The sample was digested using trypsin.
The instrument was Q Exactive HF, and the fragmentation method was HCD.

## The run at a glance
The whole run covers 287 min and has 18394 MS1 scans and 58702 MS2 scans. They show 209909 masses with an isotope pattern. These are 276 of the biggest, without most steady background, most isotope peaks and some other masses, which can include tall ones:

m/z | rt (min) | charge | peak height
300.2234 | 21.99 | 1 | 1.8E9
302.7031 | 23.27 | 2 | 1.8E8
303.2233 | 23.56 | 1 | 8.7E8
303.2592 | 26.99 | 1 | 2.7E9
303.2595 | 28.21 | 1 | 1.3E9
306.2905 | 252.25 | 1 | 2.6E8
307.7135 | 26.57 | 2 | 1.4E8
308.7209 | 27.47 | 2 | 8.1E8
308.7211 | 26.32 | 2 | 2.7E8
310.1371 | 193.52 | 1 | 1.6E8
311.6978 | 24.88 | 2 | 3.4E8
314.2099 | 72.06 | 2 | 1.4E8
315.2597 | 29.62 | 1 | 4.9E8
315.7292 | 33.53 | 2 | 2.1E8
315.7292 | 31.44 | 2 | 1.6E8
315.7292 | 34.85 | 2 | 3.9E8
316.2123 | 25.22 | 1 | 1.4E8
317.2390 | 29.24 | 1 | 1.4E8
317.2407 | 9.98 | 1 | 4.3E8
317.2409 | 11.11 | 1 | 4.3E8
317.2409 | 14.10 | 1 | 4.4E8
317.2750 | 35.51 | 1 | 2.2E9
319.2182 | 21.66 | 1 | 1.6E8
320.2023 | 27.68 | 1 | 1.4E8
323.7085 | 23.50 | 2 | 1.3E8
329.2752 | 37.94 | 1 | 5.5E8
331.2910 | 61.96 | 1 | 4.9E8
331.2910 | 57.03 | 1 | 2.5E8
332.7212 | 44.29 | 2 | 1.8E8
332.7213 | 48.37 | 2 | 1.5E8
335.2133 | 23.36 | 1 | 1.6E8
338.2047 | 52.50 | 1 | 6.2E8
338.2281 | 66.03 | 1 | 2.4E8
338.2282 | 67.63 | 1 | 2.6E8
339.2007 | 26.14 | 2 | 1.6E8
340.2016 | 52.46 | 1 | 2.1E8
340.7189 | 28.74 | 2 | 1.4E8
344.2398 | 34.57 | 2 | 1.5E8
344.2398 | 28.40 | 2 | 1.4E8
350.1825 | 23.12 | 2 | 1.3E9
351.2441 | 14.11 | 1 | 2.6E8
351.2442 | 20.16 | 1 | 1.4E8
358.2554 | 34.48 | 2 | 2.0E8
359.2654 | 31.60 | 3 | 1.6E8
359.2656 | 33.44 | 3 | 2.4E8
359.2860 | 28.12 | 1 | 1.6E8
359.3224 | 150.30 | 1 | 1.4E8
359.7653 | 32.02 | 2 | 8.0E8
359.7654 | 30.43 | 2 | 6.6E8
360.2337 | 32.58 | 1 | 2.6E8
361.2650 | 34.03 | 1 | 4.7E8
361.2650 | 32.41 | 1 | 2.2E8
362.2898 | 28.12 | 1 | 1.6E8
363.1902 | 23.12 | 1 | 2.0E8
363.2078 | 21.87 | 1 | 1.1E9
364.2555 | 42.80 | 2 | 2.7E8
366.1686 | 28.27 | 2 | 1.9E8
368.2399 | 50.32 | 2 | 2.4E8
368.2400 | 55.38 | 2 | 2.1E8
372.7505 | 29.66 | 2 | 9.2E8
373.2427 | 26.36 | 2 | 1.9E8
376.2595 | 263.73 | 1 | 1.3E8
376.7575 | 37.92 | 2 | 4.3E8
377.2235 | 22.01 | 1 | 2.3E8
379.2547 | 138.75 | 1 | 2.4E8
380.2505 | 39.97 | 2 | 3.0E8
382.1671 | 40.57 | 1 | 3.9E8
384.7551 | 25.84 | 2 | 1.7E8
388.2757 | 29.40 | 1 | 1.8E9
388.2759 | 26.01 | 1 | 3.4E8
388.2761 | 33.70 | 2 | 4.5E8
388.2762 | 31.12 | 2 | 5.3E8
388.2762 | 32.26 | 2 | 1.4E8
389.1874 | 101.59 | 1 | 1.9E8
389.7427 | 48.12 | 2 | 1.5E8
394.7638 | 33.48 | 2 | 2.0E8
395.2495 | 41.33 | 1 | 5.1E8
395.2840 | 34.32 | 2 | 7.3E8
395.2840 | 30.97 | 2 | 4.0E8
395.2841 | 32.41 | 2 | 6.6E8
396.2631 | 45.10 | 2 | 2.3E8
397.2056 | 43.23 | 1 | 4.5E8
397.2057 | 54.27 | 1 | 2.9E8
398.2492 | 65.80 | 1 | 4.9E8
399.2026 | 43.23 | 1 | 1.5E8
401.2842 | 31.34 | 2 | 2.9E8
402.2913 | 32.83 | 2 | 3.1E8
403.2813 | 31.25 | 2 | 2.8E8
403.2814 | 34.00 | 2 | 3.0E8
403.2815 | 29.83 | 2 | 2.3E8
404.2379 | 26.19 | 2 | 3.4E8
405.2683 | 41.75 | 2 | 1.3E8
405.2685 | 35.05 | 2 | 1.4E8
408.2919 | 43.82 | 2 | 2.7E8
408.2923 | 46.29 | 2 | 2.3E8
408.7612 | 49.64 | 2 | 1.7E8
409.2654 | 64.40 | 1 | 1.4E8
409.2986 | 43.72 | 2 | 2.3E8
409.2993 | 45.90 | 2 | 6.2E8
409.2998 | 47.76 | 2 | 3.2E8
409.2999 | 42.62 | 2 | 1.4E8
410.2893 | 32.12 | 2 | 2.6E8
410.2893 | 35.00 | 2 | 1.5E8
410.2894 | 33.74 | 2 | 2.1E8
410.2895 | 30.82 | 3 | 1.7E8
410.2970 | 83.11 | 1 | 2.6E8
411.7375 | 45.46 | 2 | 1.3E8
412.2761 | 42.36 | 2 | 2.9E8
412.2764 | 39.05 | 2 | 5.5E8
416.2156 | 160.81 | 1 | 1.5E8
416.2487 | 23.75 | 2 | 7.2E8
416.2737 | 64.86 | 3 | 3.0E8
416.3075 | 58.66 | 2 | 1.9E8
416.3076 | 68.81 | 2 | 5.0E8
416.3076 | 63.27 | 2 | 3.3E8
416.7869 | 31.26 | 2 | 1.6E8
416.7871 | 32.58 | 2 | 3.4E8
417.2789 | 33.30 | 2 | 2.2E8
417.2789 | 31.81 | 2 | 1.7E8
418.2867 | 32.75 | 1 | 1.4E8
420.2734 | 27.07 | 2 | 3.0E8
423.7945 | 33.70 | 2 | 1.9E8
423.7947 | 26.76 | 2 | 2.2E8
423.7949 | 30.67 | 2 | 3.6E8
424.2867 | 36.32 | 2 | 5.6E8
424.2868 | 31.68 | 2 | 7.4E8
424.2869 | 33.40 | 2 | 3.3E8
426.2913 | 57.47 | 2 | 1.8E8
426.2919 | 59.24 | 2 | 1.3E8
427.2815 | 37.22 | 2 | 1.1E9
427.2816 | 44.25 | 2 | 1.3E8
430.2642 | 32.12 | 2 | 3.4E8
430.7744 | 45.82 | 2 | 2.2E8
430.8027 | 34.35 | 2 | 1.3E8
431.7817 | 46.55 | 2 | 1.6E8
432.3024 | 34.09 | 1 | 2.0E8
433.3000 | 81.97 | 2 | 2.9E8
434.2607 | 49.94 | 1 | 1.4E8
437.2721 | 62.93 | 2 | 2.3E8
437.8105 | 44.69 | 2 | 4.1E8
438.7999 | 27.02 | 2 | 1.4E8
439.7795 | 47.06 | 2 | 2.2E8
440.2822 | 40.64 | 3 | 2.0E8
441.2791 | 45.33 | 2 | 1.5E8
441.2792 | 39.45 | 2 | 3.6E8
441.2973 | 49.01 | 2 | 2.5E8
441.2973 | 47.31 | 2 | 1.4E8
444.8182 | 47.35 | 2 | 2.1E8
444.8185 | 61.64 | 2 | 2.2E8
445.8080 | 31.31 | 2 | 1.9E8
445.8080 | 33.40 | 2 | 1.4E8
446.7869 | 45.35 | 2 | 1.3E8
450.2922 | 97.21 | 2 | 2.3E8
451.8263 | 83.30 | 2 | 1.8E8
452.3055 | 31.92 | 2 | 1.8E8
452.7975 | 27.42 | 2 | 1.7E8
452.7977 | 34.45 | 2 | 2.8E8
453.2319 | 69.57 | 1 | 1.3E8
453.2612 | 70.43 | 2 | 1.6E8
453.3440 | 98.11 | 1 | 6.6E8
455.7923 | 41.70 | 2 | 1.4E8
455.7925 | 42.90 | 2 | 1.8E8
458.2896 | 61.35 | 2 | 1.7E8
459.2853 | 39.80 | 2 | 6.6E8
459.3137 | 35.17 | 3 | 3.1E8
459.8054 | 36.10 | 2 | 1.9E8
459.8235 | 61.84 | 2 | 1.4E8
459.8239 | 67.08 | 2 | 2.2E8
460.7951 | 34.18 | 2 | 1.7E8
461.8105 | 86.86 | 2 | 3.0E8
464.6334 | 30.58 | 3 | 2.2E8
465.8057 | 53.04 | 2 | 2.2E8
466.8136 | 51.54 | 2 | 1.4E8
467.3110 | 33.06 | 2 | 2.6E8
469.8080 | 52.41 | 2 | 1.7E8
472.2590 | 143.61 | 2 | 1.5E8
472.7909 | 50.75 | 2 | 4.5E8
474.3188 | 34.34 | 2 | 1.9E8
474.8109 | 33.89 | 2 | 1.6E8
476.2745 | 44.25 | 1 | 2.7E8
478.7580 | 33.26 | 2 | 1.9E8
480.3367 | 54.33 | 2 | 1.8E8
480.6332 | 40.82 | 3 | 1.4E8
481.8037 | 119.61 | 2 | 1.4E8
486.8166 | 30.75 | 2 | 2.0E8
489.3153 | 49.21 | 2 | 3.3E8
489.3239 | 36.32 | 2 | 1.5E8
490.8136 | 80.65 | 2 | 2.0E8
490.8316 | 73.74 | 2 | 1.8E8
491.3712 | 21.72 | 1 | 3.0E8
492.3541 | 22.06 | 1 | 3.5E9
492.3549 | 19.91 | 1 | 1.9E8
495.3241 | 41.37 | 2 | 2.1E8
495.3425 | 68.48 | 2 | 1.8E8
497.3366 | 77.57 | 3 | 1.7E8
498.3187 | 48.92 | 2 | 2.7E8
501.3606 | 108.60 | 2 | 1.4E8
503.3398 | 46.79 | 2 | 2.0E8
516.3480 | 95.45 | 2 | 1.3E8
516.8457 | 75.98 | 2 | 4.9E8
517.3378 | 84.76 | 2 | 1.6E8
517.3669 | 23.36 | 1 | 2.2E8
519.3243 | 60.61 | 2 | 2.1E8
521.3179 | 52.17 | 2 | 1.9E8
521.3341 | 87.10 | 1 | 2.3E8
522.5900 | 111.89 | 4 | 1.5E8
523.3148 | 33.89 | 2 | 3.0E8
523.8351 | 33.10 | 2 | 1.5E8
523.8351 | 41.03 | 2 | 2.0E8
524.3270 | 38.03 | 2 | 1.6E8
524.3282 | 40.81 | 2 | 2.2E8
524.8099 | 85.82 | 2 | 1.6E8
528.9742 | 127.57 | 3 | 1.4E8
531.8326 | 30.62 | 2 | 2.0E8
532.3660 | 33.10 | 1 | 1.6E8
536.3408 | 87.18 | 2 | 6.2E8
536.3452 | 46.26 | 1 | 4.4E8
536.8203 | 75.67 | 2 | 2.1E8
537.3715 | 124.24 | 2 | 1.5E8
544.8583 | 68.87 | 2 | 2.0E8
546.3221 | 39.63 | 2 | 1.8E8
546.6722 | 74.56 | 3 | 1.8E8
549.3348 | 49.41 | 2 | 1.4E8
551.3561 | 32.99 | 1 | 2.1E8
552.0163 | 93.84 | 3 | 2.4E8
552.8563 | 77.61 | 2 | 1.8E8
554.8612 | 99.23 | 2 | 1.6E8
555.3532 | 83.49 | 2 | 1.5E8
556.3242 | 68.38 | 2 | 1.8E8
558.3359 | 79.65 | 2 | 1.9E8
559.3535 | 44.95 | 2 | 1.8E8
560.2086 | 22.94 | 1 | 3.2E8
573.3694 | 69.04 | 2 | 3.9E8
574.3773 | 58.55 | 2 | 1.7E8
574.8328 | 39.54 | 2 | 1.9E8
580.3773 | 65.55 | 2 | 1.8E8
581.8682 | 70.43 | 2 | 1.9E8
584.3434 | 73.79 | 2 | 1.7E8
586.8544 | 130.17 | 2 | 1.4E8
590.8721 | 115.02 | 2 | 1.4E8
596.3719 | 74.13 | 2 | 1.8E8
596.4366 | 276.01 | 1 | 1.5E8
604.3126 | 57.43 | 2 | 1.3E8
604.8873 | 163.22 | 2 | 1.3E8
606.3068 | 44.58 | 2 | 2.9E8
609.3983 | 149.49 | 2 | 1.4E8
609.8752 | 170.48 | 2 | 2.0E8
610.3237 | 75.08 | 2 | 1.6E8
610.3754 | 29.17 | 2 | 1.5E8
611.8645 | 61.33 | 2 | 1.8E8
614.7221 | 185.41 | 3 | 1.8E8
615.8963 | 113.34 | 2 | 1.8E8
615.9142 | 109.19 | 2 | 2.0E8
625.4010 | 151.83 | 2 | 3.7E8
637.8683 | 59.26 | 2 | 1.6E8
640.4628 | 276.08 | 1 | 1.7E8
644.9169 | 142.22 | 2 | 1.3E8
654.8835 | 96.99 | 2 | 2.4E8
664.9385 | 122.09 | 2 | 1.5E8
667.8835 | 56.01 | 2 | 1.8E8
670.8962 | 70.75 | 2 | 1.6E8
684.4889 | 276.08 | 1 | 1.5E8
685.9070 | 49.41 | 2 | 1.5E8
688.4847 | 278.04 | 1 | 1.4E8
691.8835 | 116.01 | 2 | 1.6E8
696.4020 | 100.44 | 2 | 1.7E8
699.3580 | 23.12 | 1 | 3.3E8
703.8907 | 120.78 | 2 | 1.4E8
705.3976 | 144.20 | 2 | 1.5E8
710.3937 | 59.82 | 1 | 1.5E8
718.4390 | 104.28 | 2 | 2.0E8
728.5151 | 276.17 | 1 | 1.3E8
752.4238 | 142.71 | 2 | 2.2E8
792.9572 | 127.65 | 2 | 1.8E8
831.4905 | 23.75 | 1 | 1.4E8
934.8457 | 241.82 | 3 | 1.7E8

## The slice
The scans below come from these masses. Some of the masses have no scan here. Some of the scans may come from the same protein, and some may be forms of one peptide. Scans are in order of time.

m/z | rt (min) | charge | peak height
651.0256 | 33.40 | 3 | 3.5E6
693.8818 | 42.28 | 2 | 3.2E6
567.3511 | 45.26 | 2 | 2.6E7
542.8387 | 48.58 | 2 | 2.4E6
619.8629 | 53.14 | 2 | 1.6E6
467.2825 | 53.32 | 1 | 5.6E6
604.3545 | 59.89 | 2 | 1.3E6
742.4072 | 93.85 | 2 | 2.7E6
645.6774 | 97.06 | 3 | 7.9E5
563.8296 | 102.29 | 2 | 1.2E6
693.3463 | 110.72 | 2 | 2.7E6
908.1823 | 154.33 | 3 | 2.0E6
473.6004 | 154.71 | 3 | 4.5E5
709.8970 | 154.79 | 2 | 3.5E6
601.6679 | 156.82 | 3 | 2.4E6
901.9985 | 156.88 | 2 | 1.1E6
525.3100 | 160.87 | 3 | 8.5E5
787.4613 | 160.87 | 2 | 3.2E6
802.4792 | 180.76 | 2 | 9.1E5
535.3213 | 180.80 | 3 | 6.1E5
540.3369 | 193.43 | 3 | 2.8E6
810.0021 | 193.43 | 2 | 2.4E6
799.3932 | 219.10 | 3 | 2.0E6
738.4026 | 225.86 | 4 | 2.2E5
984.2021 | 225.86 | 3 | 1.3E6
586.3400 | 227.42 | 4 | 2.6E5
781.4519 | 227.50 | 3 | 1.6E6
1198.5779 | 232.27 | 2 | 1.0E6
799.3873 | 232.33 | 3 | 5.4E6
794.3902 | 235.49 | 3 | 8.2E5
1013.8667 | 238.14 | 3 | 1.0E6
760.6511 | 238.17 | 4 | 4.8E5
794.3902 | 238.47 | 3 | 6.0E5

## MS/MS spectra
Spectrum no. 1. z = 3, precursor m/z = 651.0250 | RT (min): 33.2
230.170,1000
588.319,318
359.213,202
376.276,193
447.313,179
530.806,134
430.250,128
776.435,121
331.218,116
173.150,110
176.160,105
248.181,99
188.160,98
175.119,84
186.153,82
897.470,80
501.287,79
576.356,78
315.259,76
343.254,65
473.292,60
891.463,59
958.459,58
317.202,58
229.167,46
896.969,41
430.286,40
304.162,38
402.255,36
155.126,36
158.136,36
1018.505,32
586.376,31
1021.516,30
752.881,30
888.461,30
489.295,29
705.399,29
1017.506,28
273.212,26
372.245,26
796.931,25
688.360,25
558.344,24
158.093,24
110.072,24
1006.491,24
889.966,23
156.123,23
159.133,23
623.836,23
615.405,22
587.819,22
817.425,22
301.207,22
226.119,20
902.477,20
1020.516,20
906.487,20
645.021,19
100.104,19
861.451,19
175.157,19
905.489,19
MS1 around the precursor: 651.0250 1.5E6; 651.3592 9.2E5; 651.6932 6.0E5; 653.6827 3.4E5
Best hit: (tmt)-EGASK(tmt)DEAEEAK(tmt) - highly likely, 95%
What each peak is: 376.276 y1, 447.313 y2, 576.356 y3, 705.399 y4, 776.435 y5, 796.931 y11^2+, 359.213 b1, 588.319 b7^2+, 623.836 b8^2+, 688.360 b9^2+, 752.881 b10^2+, 430.286 y2-NH3, 558.344 y3-H2O, 331.218 a1, 645.021 parent-H2O^3+, 230.170 tag ion

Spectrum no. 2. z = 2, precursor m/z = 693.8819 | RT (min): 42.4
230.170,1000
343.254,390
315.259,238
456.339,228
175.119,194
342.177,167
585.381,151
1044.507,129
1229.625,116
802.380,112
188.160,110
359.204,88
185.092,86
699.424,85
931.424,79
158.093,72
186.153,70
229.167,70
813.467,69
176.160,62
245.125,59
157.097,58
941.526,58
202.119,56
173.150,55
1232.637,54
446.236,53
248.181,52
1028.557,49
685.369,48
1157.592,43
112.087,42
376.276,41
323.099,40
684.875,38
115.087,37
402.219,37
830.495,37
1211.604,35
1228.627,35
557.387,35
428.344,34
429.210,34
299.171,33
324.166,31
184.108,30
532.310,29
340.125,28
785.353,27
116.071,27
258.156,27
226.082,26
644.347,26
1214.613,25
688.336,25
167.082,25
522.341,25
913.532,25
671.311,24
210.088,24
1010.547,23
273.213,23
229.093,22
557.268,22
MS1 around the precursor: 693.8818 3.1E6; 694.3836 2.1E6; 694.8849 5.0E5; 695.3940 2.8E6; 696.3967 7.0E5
Best hit: (tmt)-LLENNQSPSR - almost certain, 99%
What each peak is: 175.119 y1, 359.204 y3, 446.236 y4, 688.336 y6, 802.380 y7, 931.424 y8, 1044.507 y9, 343.254 b1, 456.339 b2, 585.381 b3, 699.424 b4, 813.467 b5, 941.526 b6, 1028.557 b7, 158.093 y1-NH3, 245.125 y2-NH3, 342.177 y3-NH3, 429.210 y4-NH3, 557.268 y5-NH3, 671.311 y6-NH3, 785.353 y7-NH3, 1010.547 b7-H2O, 315.259 a1, 428.344 a2, 557.387 a3, 913.532 a6, 684.875 parent-H2O^2+, 685.369 parent-NH3^2+, 157.097 int. SP-CO, 167.082 int. SP-H2O, 185.092 int. SP, 229.093 int. NN, 112.087 imm R-NH3, 230.170 tag ion

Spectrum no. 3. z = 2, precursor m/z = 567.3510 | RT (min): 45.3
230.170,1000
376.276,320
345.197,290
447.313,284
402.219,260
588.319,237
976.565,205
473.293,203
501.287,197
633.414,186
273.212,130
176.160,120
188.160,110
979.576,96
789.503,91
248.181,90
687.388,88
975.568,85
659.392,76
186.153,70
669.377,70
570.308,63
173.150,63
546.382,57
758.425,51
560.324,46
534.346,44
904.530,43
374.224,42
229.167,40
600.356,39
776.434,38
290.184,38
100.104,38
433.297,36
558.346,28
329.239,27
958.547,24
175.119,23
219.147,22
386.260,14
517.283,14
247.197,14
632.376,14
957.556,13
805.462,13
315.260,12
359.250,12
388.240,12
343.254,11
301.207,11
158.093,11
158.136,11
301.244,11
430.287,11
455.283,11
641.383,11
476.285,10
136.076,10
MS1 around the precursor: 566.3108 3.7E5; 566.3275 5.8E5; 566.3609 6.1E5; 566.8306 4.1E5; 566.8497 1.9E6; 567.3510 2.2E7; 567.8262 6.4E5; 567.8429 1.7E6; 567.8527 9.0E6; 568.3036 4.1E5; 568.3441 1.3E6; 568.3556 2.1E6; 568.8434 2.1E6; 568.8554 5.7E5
Best hit: (tmt)-DGVSVAK(tmt) - almost certain, 99%
What each peak is: 376.276 y1, 447.313 y2, 546.382 y3, 633.414 y4, 789.503 y6, 345.197 b1, 402.219 b2, 501.287 b3, 588.319 b4, 687.388 b5, 758.425 b6, 359.250 y1-NH3, 430.287 y2-NH3, 570.308 b4-H2O, 669.377 b5-H2O, 374.224 a2, 473.293 a3, 560.324 a4, 659.392 a5, 558.346 parent-H2O^2+, 230.170 tag ion

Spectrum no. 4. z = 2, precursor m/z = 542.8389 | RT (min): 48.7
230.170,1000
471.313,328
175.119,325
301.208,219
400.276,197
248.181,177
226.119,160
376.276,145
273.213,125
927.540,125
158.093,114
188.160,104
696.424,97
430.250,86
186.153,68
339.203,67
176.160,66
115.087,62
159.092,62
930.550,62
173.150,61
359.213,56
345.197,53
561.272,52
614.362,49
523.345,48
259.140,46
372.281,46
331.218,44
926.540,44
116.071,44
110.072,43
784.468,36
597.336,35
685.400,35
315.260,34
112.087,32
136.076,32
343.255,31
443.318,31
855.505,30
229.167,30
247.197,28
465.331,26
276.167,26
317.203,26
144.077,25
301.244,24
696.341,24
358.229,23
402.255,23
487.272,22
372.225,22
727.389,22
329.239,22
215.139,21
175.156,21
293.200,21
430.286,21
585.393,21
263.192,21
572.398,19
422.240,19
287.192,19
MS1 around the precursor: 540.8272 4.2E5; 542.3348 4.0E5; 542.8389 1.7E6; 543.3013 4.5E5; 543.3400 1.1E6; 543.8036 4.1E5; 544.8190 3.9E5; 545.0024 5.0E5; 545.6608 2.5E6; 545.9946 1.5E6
Best hit: (tmt)-AVAPQLTR - almost certain, 99%
What each peak is: 175.119 y1, 276.167 y2, 614.362 y5, 685.400 y6, 784.468 y7, 301.208 b1, 400.276 b2, 471.313 b3, 696.424 b5, 158.093 y1-NH3, 259.140 y2-NH3, 372.225 y3-NH3, 597.336 y5-NH3, 273.213 a1, 372.281 a2, 443.318 a3, 339.203 int. PQL, 112.087 imm R-NH3, 230.170 tag ion

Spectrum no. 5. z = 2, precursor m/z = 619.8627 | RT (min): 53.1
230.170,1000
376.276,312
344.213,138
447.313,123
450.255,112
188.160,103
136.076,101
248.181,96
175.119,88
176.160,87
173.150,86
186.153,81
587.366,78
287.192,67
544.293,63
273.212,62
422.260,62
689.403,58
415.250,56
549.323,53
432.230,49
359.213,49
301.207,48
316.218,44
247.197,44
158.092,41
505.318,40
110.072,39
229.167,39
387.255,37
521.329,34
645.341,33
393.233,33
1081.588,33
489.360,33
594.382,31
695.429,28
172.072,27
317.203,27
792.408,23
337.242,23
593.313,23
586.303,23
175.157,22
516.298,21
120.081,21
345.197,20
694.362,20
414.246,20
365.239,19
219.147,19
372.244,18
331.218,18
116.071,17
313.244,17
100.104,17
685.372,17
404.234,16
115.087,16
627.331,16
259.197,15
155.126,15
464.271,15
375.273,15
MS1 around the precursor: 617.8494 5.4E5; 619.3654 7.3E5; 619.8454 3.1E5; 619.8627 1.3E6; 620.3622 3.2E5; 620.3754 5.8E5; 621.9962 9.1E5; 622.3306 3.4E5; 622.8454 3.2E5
Best hit: (tmt)-ATNEFAK(tmt) - about even, 55%
What each peak is: 376.276 y1, 447.313 y2, 594.382 y3, 301.207 b1, 516.298 b3, 645.341 b4, 792.408 b5, 627.331 b4-H2O, 273.212 a1, 120.081 imm F, 230.170 tag ion

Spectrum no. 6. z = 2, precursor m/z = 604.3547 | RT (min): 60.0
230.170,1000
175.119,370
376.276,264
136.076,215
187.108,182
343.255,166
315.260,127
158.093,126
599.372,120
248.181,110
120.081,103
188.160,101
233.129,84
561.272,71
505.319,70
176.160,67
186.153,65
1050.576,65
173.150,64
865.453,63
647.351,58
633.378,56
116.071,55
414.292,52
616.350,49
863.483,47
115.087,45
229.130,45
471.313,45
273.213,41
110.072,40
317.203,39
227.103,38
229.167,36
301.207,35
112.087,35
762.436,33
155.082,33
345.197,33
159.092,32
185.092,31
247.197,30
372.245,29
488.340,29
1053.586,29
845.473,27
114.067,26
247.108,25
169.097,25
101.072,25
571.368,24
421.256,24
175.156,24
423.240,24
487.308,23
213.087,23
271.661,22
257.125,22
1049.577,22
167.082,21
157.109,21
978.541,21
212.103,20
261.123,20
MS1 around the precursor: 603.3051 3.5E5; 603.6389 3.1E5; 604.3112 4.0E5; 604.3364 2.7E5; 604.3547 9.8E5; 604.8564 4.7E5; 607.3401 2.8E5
Best hit: (tmt)-LAGQYTVAR - almost certain, 99%
What each peak is: 175.119 y1, 865.453 y8, 343.255 b1, 414.292 b2, 471.313 b3, 599.372 b4, 762.436 b5, 863.483 b6, 157.109 y1-H2O, 158.093 y1-NH3, 229.130 y2-NH3, 845.473 b6-H2O, 315.260 a1, 257.125 int. AGQ, 101.072 imm Q, 112.087 imm R-NH3, 136.076 imm Y, 230.170 tag ion

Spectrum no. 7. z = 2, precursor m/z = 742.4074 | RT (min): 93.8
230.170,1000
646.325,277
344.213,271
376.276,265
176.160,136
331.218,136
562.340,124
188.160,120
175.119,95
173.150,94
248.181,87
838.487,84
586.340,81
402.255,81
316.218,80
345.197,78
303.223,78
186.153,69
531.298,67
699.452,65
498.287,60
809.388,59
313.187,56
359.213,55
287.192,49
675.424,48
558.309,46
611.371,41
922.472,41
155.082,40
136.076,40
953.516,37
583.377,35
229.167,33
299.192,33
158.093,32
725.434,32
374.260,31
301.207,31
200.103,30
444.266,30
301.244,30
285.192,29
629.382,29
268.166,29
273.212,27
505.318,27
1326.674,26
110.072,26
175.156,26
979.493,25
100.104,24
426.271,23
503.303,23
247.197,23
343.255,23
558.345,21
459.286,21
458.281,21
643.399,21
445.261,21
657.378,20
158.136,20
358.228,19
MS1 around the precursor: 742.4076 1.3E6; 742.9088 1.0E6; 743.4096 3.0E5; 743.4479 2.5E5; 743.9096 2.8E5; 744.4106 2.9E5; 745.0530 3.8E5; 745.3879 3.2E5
Best hit: (tmt)-TAEDYLGEK(tmt) - almost certain, 99%
What each peak is: 376.276 y1, 505.318 y2, 562.340 y3, 675.424 y4, 838.487 y5, 953.516 y6, 331.218 b1, 402.255 b2, 531.298 b3, 646.325 b4, 809.388 b5, 922.472 b6, 979.493 b7, 303.223 a1, 374.260 a2, 503.303 a3, 136.076 imm Y, 230.170 tag ion

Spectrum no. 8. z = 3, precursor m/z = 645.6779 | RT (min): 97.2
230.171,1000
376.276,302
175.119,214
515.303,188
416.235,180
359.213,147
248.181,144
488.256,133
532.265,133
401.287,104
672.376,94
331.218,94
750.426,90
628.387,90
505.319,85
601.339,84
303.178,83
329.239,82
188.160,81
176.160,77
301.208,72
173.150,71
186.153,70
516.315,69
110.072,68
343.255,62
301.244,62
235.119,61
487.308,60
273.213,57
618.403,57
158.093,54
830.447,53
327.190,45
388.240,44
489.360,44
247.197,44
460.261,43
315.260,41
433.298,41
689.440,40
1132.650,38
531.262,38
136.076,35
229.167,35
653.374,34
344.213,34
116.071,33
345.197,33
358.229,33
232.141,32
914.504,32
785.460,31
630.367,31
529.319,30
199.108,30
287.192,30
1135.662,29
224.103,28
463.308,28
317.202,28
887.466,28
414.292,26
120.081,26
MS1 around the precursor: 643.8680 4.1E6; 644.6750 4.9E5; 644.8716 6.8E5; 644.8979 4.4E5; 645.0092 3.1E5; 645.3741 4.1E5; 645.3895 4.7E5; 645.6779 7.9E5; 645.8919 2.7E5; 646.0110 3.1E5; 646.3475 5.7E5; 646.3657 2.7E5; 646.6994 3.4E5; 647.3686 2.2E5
Best hit: (tmt)-GEVISDGPSNPHDILR - almost certain, 99%
What each peak is: 175.119 y1, 401.287 y3, 516.315 y4, 653.374 y5, 327.190 y5^2+, 750.426 y6, 287.192 b1, 416.235 b2, 515.303 b3, 628.387 b4, 830.447 b6, 887.466 b7, 158.093 y1-NH3, 388.240 a2, 487.308 a3, 110.072 imm H, 230.171 tag ion

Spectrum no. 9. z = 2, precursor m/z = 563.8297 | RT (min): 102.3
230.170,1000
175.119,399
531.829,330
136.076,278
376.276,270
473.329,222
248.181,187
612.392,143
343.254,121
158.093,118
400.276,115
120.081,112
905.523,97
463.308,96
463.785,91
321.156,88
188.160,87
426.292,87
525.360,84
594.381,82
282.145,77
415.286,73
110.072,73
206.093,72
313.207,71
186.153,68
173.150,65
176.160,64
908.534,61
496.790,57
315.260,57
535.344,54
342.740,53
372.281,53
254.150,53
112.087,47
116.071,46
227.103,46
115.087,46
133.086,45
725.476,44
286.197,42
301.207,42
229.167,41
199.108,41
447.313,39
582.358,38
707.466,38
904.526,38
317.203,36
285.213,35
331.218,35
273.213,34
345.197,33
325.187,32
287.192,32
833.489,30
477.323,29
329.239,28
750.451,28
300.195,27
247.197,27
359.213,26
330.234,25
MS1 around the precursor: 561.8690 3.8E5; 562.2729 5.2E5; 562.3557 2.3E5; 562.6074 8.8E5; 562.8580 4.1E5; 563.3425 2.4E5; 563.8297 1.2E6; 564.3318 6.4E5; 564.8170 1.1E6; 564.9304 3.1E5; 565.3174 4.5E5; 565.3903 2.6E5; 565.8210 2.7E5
Best hit: (tmt)-M(ox)LVSLYR - highly likely, 90%
What each peak is: 175.119 y1, 750.451 y6, 158.093 y1-NH3, 321.156 y2-NH3, 426.292 b2-CH4SO, 525.360 b3-CH4SO, 612.392 b4-CH4SO, 725.476 b5-CH4SO, 531.829 parent-CH4SO^2+, 112.087 imm R-NH3, 136.076 imm Y, 230.170 tag ion

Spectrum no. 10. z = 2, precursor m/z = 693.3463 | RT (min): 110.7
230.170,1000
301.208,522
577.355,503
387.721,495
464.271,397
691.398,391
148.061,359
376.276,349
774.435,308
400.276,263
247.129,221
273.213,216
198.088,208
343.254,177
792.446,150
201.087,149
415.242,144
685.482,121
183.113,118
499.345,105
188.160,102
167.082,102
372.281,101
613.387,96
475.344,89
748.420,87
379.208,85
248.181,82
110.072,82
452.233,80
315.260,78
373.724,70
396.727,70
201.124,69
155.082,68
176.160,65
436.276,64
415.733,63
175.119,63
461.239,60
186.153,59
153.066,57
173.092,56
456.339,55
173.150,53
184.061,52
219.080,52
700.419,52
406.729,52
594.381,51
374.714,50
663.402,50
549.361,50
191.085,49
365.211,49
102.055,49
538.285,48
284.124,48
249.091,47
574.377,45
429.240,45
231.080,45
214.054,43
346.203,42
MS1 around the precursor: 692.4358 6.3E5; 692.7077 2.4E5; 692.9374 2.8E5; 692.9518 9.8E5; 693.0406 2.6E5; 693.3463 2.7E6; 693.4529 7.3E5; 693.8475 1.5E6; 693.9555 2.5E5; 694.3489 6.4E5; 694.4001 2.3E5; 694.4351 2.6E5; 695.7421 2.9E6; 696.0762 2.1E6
Best hit: (tmt)-AYLNTM(ox)AEVE - almost certain, 99%
What each peak is: 148.061 y1, 247.129 y2, 301.208 b1, 464.271 b2, 577.355 b3, 691.398 b4, 792.446 b5, 774.435 b5-H2O, 273.213 a1, 436.276 a2, 549.361 a3, 663.402 a4, 102.055 imm E, 230.170 tag ion
Likely co-fragmented peptide: (tmt)-AVVNSPLVK(tmt) (2+, m/z 692.95): 376.276 y1, 400.276 b2, 475.344 y2, 499.345 b3, 613.387 b4, 685.482 y4, 700.419 b5

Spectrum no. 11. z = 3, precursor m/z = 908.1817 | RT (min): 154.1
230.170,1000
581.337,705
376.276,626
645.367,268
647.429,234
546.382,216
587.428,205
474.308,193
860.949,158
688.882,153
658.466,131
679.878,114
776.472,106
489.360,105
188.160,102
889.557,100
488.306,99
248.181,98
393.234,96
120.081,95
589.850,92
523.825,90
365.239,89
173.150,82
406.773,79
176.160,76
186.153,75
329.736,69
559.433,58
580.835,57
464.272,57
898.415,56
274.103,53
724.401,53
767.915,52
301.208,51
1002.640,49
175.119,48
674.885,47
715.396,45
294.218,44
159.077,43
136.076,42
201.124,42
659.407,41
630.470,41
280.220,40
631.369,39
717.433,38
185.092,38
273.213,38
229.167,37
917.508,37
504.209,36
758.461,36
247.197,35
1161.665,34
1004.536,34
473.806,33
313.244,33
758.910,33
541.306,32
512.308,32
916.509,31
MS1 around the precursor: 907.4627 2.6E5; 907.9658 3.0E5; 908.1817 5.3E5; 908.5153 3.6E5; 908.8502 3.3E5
Best hit: no reliable match

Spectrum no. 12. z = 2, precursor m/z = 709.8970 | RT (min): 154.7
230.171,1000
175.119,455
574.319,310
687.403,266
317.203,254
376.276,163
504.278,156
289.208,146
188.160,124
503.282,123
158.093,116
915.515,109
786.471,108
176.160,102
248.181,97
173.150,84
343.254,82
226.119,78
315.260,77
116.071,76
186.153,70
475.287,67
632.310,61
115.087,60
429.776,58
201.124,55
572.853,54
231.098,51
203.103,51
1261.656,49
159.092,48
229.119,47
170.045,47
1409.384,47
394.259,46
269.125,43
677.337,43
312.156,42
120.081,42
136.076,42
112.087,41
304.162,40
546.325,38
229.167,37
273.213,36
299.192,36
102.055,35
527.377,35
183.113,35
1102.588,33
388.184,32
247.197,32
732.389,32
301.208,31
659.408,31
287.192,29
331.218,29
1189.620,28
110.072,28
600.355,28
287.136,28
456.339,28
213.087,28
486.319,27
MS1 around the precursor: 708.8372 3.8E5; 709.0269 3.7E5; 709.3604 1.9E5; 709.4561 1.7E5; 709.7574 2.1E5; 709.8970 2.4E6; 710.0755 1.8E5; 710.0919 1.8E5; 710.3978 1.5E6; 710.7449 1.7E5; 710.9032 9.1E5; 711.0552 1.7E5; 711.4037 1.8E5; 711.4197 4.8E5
Best hit: (tmt)-SWALVEVTER - almost certain, 99%
What each peak is: 175.119 y1, 304.162 y2, 504.278 y4, 732.389 y6, 1102.588 y9, 317.203 b1, 503.282 b2, 574.319 b3, 687.403 b4, 786.471 b5, 915.515 b6, 158.093 y1-NH3, 287.136 y2-NH3, 388.184 y3-NH3, 289.208 a1, 475.287 a2, 546.325 a3, 659.408 a4, 183.113 int. VT-H2O, 201.124 int. VT, 203.103 int. TE-CO, 213.087 int. TE-H2O, 229.119 int. VE, 231.098 int. TE, 102.055 imm E, 112.087 imm R-NH3, 159.092 imm W, 230.171 tag ion

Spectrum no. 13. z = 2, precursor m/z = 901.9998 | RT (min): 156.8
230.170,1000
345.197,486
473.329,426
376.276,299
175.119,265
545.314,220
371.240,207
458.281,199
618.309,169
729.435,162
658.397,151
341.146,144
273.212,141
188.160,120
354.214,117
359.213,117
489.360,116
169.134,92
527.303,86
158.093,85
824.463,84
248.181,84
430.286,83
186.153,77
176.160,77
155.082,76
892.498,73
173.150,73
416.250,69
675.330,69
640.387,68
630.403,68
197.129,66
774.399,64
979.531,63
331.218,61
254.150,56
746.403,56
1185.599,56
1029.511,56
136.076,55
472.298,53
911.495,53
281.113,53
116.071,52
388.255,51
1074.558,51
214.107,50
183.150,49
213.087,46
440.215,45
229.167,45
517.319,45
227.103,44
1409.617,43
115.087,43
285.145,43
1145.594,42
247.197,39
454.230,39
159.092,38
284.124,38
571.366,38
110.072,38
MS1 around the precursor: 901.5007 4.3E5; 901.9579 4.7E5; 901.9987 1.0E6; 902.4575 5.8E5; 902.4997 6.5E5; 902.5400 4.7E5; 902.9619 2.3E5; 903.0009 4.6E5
Best hit: (tmt)-DLSLAYSPGVAEPVR - almost certain, 99%
What each peak is: 175.119 y1, 371.240 y3, 824.463 y8, 911.495 y9, 1074.558 y10, 1145.594 y11, 345.197 b1, 458.281 b2, 545.314 b3, 658.397 b4, 729.435 b5, 892.498 b6, 979.531 b7, 158.093 y1-NH3, 354.214 y3-NH3, 527.303 b3-H2O, 640.387 b4-H2O, 430.286 a2, 517.319 a3, 630.403 a4, 254.150 int. PGV, 454.230 int. PGVAE, 136.076 imm Y, 230.170 tag ion

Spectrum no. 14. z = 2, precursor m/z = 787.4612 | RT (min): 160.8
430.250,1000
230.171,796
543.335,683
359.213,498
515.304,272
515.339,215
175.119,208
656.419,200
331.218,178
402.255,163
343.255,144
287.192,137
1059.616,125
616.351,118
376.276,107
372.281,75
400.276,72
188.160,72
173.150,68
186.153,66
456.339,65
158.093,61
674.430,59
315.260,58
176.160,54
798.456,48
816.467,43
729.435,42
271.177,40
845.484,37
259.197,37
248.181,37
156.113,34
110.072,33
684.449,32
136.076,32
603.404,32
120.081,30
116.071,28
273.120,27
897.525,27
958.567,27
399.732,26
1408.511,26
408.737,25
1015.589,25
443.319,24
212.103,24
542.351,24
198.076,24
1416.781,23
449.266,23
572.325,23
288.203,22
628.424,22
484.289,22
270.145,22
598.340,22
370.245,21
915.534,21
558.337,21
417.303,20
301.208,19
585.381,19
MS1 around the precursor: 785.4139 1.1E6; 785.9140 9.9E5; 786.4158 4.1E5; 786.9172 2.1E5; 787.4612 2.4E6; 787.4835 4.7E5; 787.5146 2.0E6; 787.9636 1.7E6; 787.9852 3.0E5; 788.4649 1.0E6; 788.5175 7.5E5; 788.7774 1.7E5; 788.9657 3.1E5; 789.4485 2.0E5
Best hit: (tmt)-GLDTISVTGNVLR - almost certain, 99%
What each peak is: 175.119 y1, 288.203 y2, 558.337 y5, 845.484 y8, 958.567 y9, 1059.616 y10, 287.192 b1, 400.276 b2, 515.304 b3, 616.351 b4, 729.435 b5, 816.467 b6, 915.534 b7, 158.093 y1-NH3, 271.177 y2-NH3, 370.245 y3-NH3, 484.289 y4-NH3, 598.340 b4-H2O, 798.456 b6-H2O, 897.525 b7-H2O, 259.197 a1, 372.281 a2, 273.120 int. TGN, 230.171 tag ion

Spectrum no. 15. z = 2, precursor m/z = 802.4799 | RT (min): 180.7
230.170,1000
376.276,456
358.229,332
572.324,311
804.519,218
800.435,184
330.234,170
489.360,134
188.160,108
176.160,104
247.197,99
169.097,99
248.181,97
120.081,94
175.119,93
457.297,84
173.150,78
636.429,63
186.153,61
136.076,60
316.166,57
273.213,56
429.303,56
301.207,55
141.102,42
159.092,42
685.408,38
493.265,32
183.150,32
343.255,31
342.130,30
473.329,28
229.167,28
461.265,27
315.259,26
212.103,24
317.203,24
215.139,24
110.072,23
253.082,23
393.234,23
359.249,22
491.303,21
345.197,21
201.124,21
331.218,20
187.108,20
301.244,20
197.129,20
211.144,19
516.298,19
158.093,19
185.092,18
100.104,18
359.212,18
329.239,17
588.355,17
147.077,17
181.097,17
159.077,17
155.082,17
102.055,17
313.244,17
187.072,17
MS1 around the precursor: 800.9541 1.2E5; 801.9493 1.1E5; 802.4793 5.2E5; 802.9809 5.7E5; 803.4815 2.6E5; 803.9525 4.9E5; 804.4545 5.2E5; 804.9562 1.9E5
Best hit: (tmt)-QVDLDPAFLK(tmt) - almost certain, 99%
What each peak is: 376.276 y1, 489.360 y2, 636.429 y3, 804.519 y5, 358.229 b1, 457.297 b2, 572.324 b3, 685.408 b4, 800.435 b5, 359.249 y1-NH3, 330.234 a1, 429.303 a2, 141.102 int. PA-CO, 169.097 int. PA, 316.166 int. PAF, 120.081 imm F, 230.170 tag ion

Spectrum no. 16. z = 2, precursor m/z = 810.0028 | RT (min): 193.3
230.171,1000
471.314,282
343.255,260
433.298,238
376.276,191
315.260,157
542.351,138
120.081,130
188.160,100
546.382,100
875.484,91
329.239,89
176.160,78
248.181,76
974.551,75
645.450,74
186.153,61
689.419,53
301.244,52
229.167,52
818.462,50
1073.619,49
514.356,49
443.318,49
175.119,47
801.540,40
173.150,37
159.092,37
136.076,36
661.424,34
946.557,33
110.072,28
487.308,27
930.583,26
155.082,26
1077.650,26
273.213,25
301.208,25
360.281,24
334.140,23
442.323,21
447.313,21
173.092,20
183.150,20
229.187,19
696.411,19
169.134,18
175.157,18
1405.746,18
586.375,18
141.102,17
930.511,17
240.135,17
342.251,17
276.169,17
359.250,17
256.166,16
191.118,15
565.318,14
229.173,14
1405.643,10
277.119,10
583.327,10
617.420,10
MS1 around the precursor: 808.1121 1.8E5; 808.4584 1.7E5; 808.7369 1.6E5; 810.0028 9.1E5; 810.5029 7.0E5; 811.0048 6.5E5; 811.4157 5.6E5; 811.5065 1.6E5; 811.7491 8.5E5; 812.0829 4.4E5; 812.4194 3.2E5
Best hit: (tmt)-LQAFEGVVIGK(tmt) - almost certain, 99%
What each peak is: 376.276 y1, 433.298 y2, 546.382 y3, 645.450 y4, 801.540 y6, 930.583 y7, 1077.650 y8, 343.255 b1, 471.314 b2, 542.351 b3, 689.419 b4, 818.462 b5, 875.484 b6, 974.551 b7, 1073.619 b8, 359.250 y1-NH3, 315.260 a1, 443.318 a2, 514.356 a3, 661.424 a4, 946.557 a7, 256.166 int. GVV, 277.119 int. FE, 334.140 int. FEG, 120.081 imm F, 230.171 tag ion

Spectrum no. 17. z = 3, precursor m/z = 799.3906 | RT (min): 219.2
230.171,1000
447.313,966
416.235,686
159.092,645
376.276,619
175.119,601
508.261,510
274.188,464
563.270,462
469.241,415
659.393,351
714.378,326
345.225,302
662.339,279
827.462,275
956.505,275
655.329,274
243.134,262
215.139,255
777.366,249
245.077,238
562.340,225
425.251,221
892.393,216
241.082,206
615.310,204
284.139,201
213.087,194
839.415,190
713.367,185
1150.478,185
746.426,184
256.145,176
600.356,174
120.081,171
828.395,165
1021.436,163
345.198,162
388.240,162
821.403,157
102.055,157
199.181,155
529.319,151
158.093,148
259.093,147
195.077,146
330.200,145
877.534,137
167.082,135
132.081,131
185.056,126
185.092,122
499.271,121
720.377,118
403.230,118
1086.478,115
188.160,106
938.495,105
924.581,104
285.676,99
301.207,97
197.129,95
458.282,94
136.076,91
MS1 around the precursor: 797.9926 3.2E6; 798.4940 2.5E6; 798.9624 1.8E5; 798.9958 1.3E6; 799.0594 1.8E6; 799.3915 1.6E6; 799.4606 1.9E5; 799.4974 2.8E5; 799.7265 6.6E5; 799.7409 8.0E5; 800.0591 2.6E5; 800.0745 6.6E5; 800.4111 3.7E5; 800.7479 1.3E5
Best hit: (tmt)-ADM(ox)VDDEELLELVEM(ox)EVR - almost certain, 99%
What each peak is: 175.119 y1, 274.188 y2, 403.230 y3, 301.207 b1, 416.235 b2, 563.270 b3, 662.339 b4, 777.366 b5, 892.393 b6, 1021.436 b7, 1150.478 b8, 158.093 y1-NH3, 615.310 y5-CH4SO, 714.378 y6-CH4SO, 827.462 y7-CH4SO, 956.505 y8-CH4SO, 499.271 b3-CH4SO, 713.367 b5-CH4SO, 828.395 b6-CH4SO, 1086.478 b8-CH4SO, 388.240 a2, 102.055 imm E, 230.171 tag ion

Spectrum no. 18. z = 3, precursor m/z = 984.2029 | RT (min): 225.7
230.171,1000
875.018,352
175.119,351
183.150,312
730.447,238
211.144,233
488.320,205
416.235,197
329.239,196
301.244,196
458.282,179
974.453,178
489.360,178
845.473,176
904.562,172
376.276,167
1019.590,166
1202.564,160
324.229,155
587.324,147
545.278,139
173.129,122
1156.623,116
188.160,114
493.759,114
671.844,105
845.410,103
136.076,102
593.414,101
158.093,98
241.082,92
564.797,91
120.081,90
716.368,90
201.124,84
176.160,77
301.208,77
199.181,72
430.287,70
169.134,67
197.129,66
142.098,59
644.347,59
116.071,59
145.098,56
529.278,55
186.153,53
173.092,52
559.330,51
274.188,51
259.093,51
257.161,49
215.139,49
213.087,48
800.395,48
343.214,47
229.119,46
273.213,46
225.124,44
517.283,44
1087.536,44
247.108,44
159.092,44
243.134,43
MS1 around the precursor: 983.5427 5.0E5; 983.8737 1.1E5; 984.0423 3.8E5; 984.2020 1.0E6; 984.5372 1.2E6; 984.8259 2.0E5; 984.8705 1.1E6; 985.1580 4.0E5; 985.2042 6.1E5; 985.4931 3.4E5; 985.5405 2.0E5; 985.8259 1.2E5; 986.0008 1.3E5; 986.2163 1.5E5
Best hit: (tmt)-VEEEEEIDPILLRPVDDLELTVR - almost certain, 99%
What each peak is: 175.119 y1, 274.188 y2, 488.320 y4, 730.447 y6, 845.473 y7, 1156.623 y10, 875.018 y15^2+, 329.239 b1, 458.282 b2, 587.324 b3, 716.368 b4, 845.410 b5, 974.453 b6, 1087.536 b7, 1202.564 b8, 158.093 y1-NH3, 257.161 y2-NH3, 301.244 a1, 430.287 a2, 559.330 a3, 324.229 int. PIL, 593.414 int. PILLR, 230.171 tag ion

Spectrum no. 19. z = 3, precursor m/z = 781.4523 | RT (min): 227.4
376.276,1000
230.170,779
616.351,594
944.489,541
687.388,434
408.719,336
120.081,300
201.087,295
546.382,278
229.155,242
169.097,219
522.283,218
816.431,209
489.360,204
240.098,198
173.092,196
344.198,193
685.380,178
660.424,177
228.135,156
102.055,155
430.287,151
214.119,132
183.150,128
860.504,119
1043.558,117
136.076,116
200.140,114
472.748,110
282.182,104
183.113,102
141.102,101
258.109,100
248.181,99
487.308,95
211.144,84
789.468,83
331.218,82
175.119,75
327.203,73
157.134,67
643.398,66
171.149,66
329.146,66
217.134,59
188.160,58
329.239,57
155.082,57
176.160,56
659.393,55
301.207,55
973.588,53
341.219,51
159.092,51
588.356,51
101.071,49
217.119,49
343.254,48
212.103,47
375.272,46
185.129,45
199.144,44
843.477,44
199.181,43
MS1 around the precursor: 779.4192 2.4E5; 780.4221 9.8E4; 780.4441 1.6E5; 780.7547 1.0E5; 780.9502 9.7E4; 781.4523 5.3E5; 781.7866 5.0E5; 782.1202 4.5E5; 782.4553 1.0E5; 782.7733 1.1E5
Best hit: (tmt)-TVGEAEQVVNLLAENGLK(tmt) - almost certain, 99%
What each peak is: 376.276 y1, 489.360 y2, 546.382 y3, 660.424 y4, 789.468 y5, 860.504 y6, 973.588 y7, 331.218 b1, 430.287 b2, 487.308 b3, 616.351 b4, 687.388 b5, 816.431 b6, 944.489 b7, 1043.558 b8, 643.398 y4-NH3, 843.477 y6-NH3, 588.356 a4, 659.393 a5, 157.134 int. LA-CO, 171.149 int. VV-CO, 173.092 int. EA-CO, 185.129 int. LA, 199.144 int. VV, 200.140 int. QV-CO, 201.087 int. EA, 214.119 int. VN, 228.135 int. QV, 240.098 int. EQ-H2O, 258.109 int. EQ, 327.203 int. QVV, 329.146 int. AEQ, 341.219 int. NLL, 101.071 imm Q, 102.055 imm E, 230.170 tag ion

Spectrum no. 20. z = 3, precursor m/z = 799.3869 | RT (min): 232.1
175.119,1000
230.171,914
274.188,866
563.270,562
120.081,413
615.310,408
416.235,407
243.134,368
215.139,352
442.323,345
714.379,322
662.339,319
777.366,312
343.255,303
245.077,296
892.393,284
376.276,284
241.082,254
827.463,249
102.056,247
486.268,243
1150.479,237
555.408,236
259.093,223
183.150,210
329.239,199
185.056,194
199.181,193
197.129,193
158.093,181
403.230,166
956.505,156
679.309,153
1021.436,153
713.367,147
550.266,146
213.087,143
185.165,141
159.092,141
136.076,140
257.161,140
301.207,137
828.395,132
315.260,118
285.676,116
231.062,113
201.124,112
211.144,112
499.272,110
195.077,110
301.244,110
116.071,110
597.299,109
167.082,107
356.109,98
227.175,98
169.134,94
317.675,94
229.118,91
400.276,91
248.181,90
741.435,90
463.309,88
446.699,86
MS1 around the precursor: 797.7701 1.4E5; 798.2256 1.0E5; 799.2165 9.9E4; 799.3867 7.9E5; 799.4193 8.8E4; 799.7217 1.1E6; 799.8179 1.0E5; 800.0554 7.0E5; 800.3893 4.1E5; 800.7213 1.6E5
Same precursor as scan 17, but 13 min later. The peaks in common include scan 17's b4, b5, b6, b7, b8, y1, y2 and y3.
Best hit: (tmt)-ADM(ox)VDDEELLELVEM(ox)EVR - almost certain, 99%
What each peak is: 175.119 y1, 274.188 y2, 403.230 y3, 550.266 y4, 679.309 y5, 301.207 b1, 416.235 b2, 563.270 b3, 662.339 b4, 777.366 b5, 892.393 b6, 1021.436 b7, 1150.479 b8, 158.093 y1-NH3, 257.161 y2-NH3, 486.268 y4-CH4SO, 615.310 y5-CH4SO, 714.379 y6-CH4SO, 827.463 y7-CH4SO, 956.505 y8-CH4SO, 499.272 b3-CH4SO, 713.367 b5-CH4SO, 828.395 b6-CH4SO, 102.056 imm E, 230.171 tag ion

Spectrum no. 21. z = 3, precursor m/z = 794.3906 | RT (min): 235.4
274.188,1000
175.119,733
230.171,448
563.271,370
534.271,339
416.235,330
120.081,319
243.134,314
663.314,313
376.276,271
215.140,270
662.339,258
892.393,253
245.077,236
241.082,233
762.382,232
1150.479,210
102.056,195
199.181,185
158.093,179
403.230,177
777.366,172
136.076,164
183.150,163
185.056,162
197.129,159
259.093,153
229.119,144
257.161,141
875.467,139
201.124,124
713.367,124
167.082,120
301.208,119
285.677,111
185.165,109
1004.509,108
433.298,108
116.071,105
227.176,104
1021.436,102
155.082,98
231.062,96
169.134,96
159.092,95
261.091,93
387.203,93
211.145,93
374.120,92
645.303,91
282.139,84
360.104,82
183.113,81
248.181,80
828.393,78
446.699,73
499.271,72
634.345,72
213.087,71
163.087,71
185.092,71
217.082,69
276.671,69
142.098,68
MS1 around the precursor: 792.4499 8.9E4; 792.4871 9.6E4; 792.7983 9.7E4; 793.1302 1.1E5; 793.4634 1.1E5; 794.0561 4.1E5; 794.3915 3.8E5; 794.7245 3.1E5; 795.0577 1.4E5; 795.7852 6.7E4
Best hit: (tmt)-ADM(ox)VDDEELLELVEMEVR at M+1 - almost certain, 99%
What each peak is: 175.119 y1, 274.188 y2, 403.230 y3, 534.271 y4, 663.314 y5, 762.382 y6, 875.467 y7, 1004.509 y8, 301.208 b1, 416.235 b2, 563.271 b3, 662.339 b4, 777.366 b5, 892.393 b6, 1021.436 b7, 1150.479 b8, 158.093 y1-NH3, 257.161 y2-NH3, 645.303 y5-H2O, 499.271 b3-CH4SO, 713.367 b5-CH4SO, 828.393 b6-CH4SO, 634.345 a4, 199.181 int. LL-CO, 201.124 int. VE-CO, 215.140 int. EL-CO, 217.082 int. DE-CO, 227.176 int. LL, 229.119 int. VE, 231.062 int. DD, 241.082 int. EE-H2O, 243.134 int. EL, 245.077 int. DE, 259.093 int. EE, 261.091 int. EM, 360.104 int. DDE, 374.120 int. DEE, 102.056 imm E, 230.171 tag ion

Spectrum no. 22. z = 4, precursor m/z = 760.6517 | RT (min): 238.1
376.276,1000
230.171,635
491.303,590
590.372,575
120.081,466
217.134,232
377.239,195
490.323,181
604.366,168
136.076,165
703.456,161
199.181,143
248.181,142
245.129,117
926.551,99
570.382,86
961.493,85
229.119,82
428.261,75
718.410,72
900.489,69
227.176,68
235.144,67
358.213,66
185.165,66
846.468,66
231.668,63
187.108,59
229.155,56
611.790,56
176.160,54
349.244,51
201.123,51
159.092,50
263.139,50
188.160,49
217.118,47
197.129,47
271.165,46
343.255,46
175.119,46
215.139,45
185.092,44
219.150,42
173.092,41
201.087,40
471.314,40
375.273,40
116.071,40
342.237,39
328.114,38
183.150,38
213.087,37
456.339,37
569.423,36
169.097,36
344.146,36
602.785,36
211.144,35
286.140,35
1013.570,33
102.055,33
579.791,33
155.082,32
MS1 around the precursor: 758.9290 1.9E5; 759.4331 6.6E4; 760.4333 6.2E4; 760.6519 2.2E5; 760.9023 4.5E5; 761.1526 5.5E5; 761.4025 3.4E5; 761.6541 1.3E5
Best hit: (tmt)-FINNQDNMSAELEDPYILLVDK(tmt) - highly likely, 90%
What each peak is: 376.276 y1, 491.303 y2, 590.372 y3, 703.456 y4, 377.239 b1, 490.323 b2, 604.366 b3, 718.410 b4, 846.468 b5, 961.493 b6, 349.244 a1, 173.092 int. AE-CO, 185.092 int. DP-CO, 199.181 int. IL-CO, 201.087 int. AE, 213.087 int. DP, 227.176 int. IL, 102.055 imm E, 120.081 imm F, 136.076 imm Y, 230.171 tag ion

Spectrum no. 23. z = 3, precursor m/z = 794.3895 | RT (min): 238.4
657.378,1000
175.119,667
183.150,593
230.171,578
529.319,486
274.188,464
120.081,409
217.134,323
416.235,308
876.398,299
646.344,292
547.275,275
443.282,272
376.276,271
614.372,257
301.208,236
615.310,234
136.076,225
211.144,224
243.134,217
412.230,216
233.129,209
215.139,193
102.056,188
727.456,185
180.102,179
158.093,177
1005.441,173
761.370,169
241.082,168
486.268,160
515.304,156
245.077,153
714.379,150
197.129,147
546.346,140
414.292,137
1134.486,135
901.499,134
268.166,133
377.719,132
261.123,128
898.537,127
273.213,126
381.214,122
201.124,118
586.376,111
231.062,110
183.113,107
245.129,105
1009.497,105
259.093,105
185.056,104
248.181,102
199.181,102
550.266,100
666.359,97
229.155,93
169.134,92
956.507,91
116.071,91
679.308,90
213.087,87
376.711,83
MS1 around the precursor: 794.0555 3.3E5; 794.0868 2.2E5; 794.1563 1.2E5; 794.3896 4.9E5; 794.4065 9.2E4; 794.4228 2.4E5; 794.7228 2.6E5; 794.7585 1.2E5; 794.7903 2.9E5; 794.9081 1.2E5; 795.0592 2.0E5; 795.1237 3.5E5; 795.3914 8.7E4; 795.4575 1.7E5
Best hit: (tmt)-ADMVDDEELLELVEM(ox)EVR at M+1 - almost certain, 99%
What each peak is: 175.119 y1, 274.188 y2, 550.266 y4, 679.308 y5, 301.208 b1, 416.235 b2, 547.275 b3, 646.344 b4, 761.370 b5, 876.398 b6, 1005.441 b7, 1134.486 b8, 158.093 y1-NH3, 486.268 y4-CH4SO, 615.310 y5-CH4SO, 714.379 y6-CH4SO, 956.507 y8-CH4SO, 273.213 a1, 102.056 imm E, 230.171 tag ion

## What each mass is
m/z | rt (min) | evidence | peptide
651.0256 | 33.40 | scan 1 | (tmt)-EGASK(tmt)DEAEEAK(tmt)
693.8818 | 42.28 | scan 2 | (tmt)-LLENNQSPSR
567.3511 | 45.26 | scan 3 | (tmt)-DGVSVAK(tmt)
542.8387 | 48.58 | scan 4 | (tmt)-AVAPQLTR
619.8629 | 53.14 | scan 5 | (tmt)-ATNEFAK(tmt) (uncertain)
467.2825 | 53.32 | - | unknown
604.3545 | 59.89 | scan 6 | (tmt)-LAGQYTVAR
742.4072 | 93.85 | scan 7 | (tmt)-TAEDYLGEK(tmt)
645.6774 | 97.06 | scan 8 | (tmt)-GEVISDGPSNPHDILR
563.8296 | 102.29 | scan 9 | (tmt)-M(ox)LVSLYR
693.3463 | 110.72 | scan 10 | (tmt)-AYLNTM(ox)AEVE
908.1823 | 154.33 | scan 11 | unknown
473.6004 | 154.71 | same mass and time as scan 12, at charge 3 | (tmt)-SWALVEVTER
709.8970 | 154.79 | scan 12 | (tmt)-SWALVEVTER
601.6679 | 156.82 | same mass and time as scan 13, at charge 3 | (tmt)-DLSLAYSPGVAEPVR
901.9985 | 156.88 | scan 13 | (tmt)-DLSLAYSPGVAEPVR
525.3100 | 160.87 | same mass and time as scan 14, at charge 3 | (tmt)-GLDTISVTGNVLR
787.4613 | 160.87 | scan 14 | (tmt)-GLDTISVTGNVLR
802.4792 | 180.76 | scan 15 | (tmt)-QVDLDPAFLK(tmt)
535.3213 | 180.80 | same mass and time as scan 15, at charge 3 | (tmt)-QVDLDPAFLK(tmt)
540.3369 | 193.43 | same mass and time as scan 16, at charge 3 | (tmt)-LQAFEGVVIGK(tmt)
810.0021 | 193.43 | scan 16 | (tmt)-LQAFEGVVIGK(tmt)
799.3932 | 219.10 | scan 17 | (tmt)-ADM(ox)VDDEELLELVEM(ox)EVR
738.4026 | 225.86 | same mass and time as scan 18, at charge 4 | (tmt)-VEEEEEIDPILLRPVDDLELTVR
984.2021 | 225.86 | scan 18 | (tmt)-VEEEEEIDPILLRPVDDLELTVR
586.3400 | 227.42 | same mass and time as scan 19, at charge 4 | (tmt)-TVGEAEQVVNLLAENGLK(tmt)
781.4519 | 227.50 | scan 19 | (tmt)-TVGEAEQVVNLLAENGLK(tmt)
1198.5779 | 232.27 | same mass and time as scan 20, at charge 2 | (tmt)-ADM(ox)VDDEELLELVEM(ox)EVR
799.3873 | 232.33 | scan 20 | (tmt)-ADM(ox)VDDEELLELVEM(ox)EVR
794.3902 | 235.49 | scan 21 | (tmt)-ADM(ox)VDDEELLELVEMEVR at M+1
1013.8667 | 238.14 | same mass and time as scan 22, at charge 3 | (tmt)-FINNQDNMSAELEDPYILLVDK(tmt)
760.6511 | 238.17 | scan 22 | (tmt)-FINNQDNMSAELEDPYILLVDK(tmt)
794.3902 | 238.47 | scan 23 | (tmt)-ADMVDDEELLELVEM(ox)EVR at M+1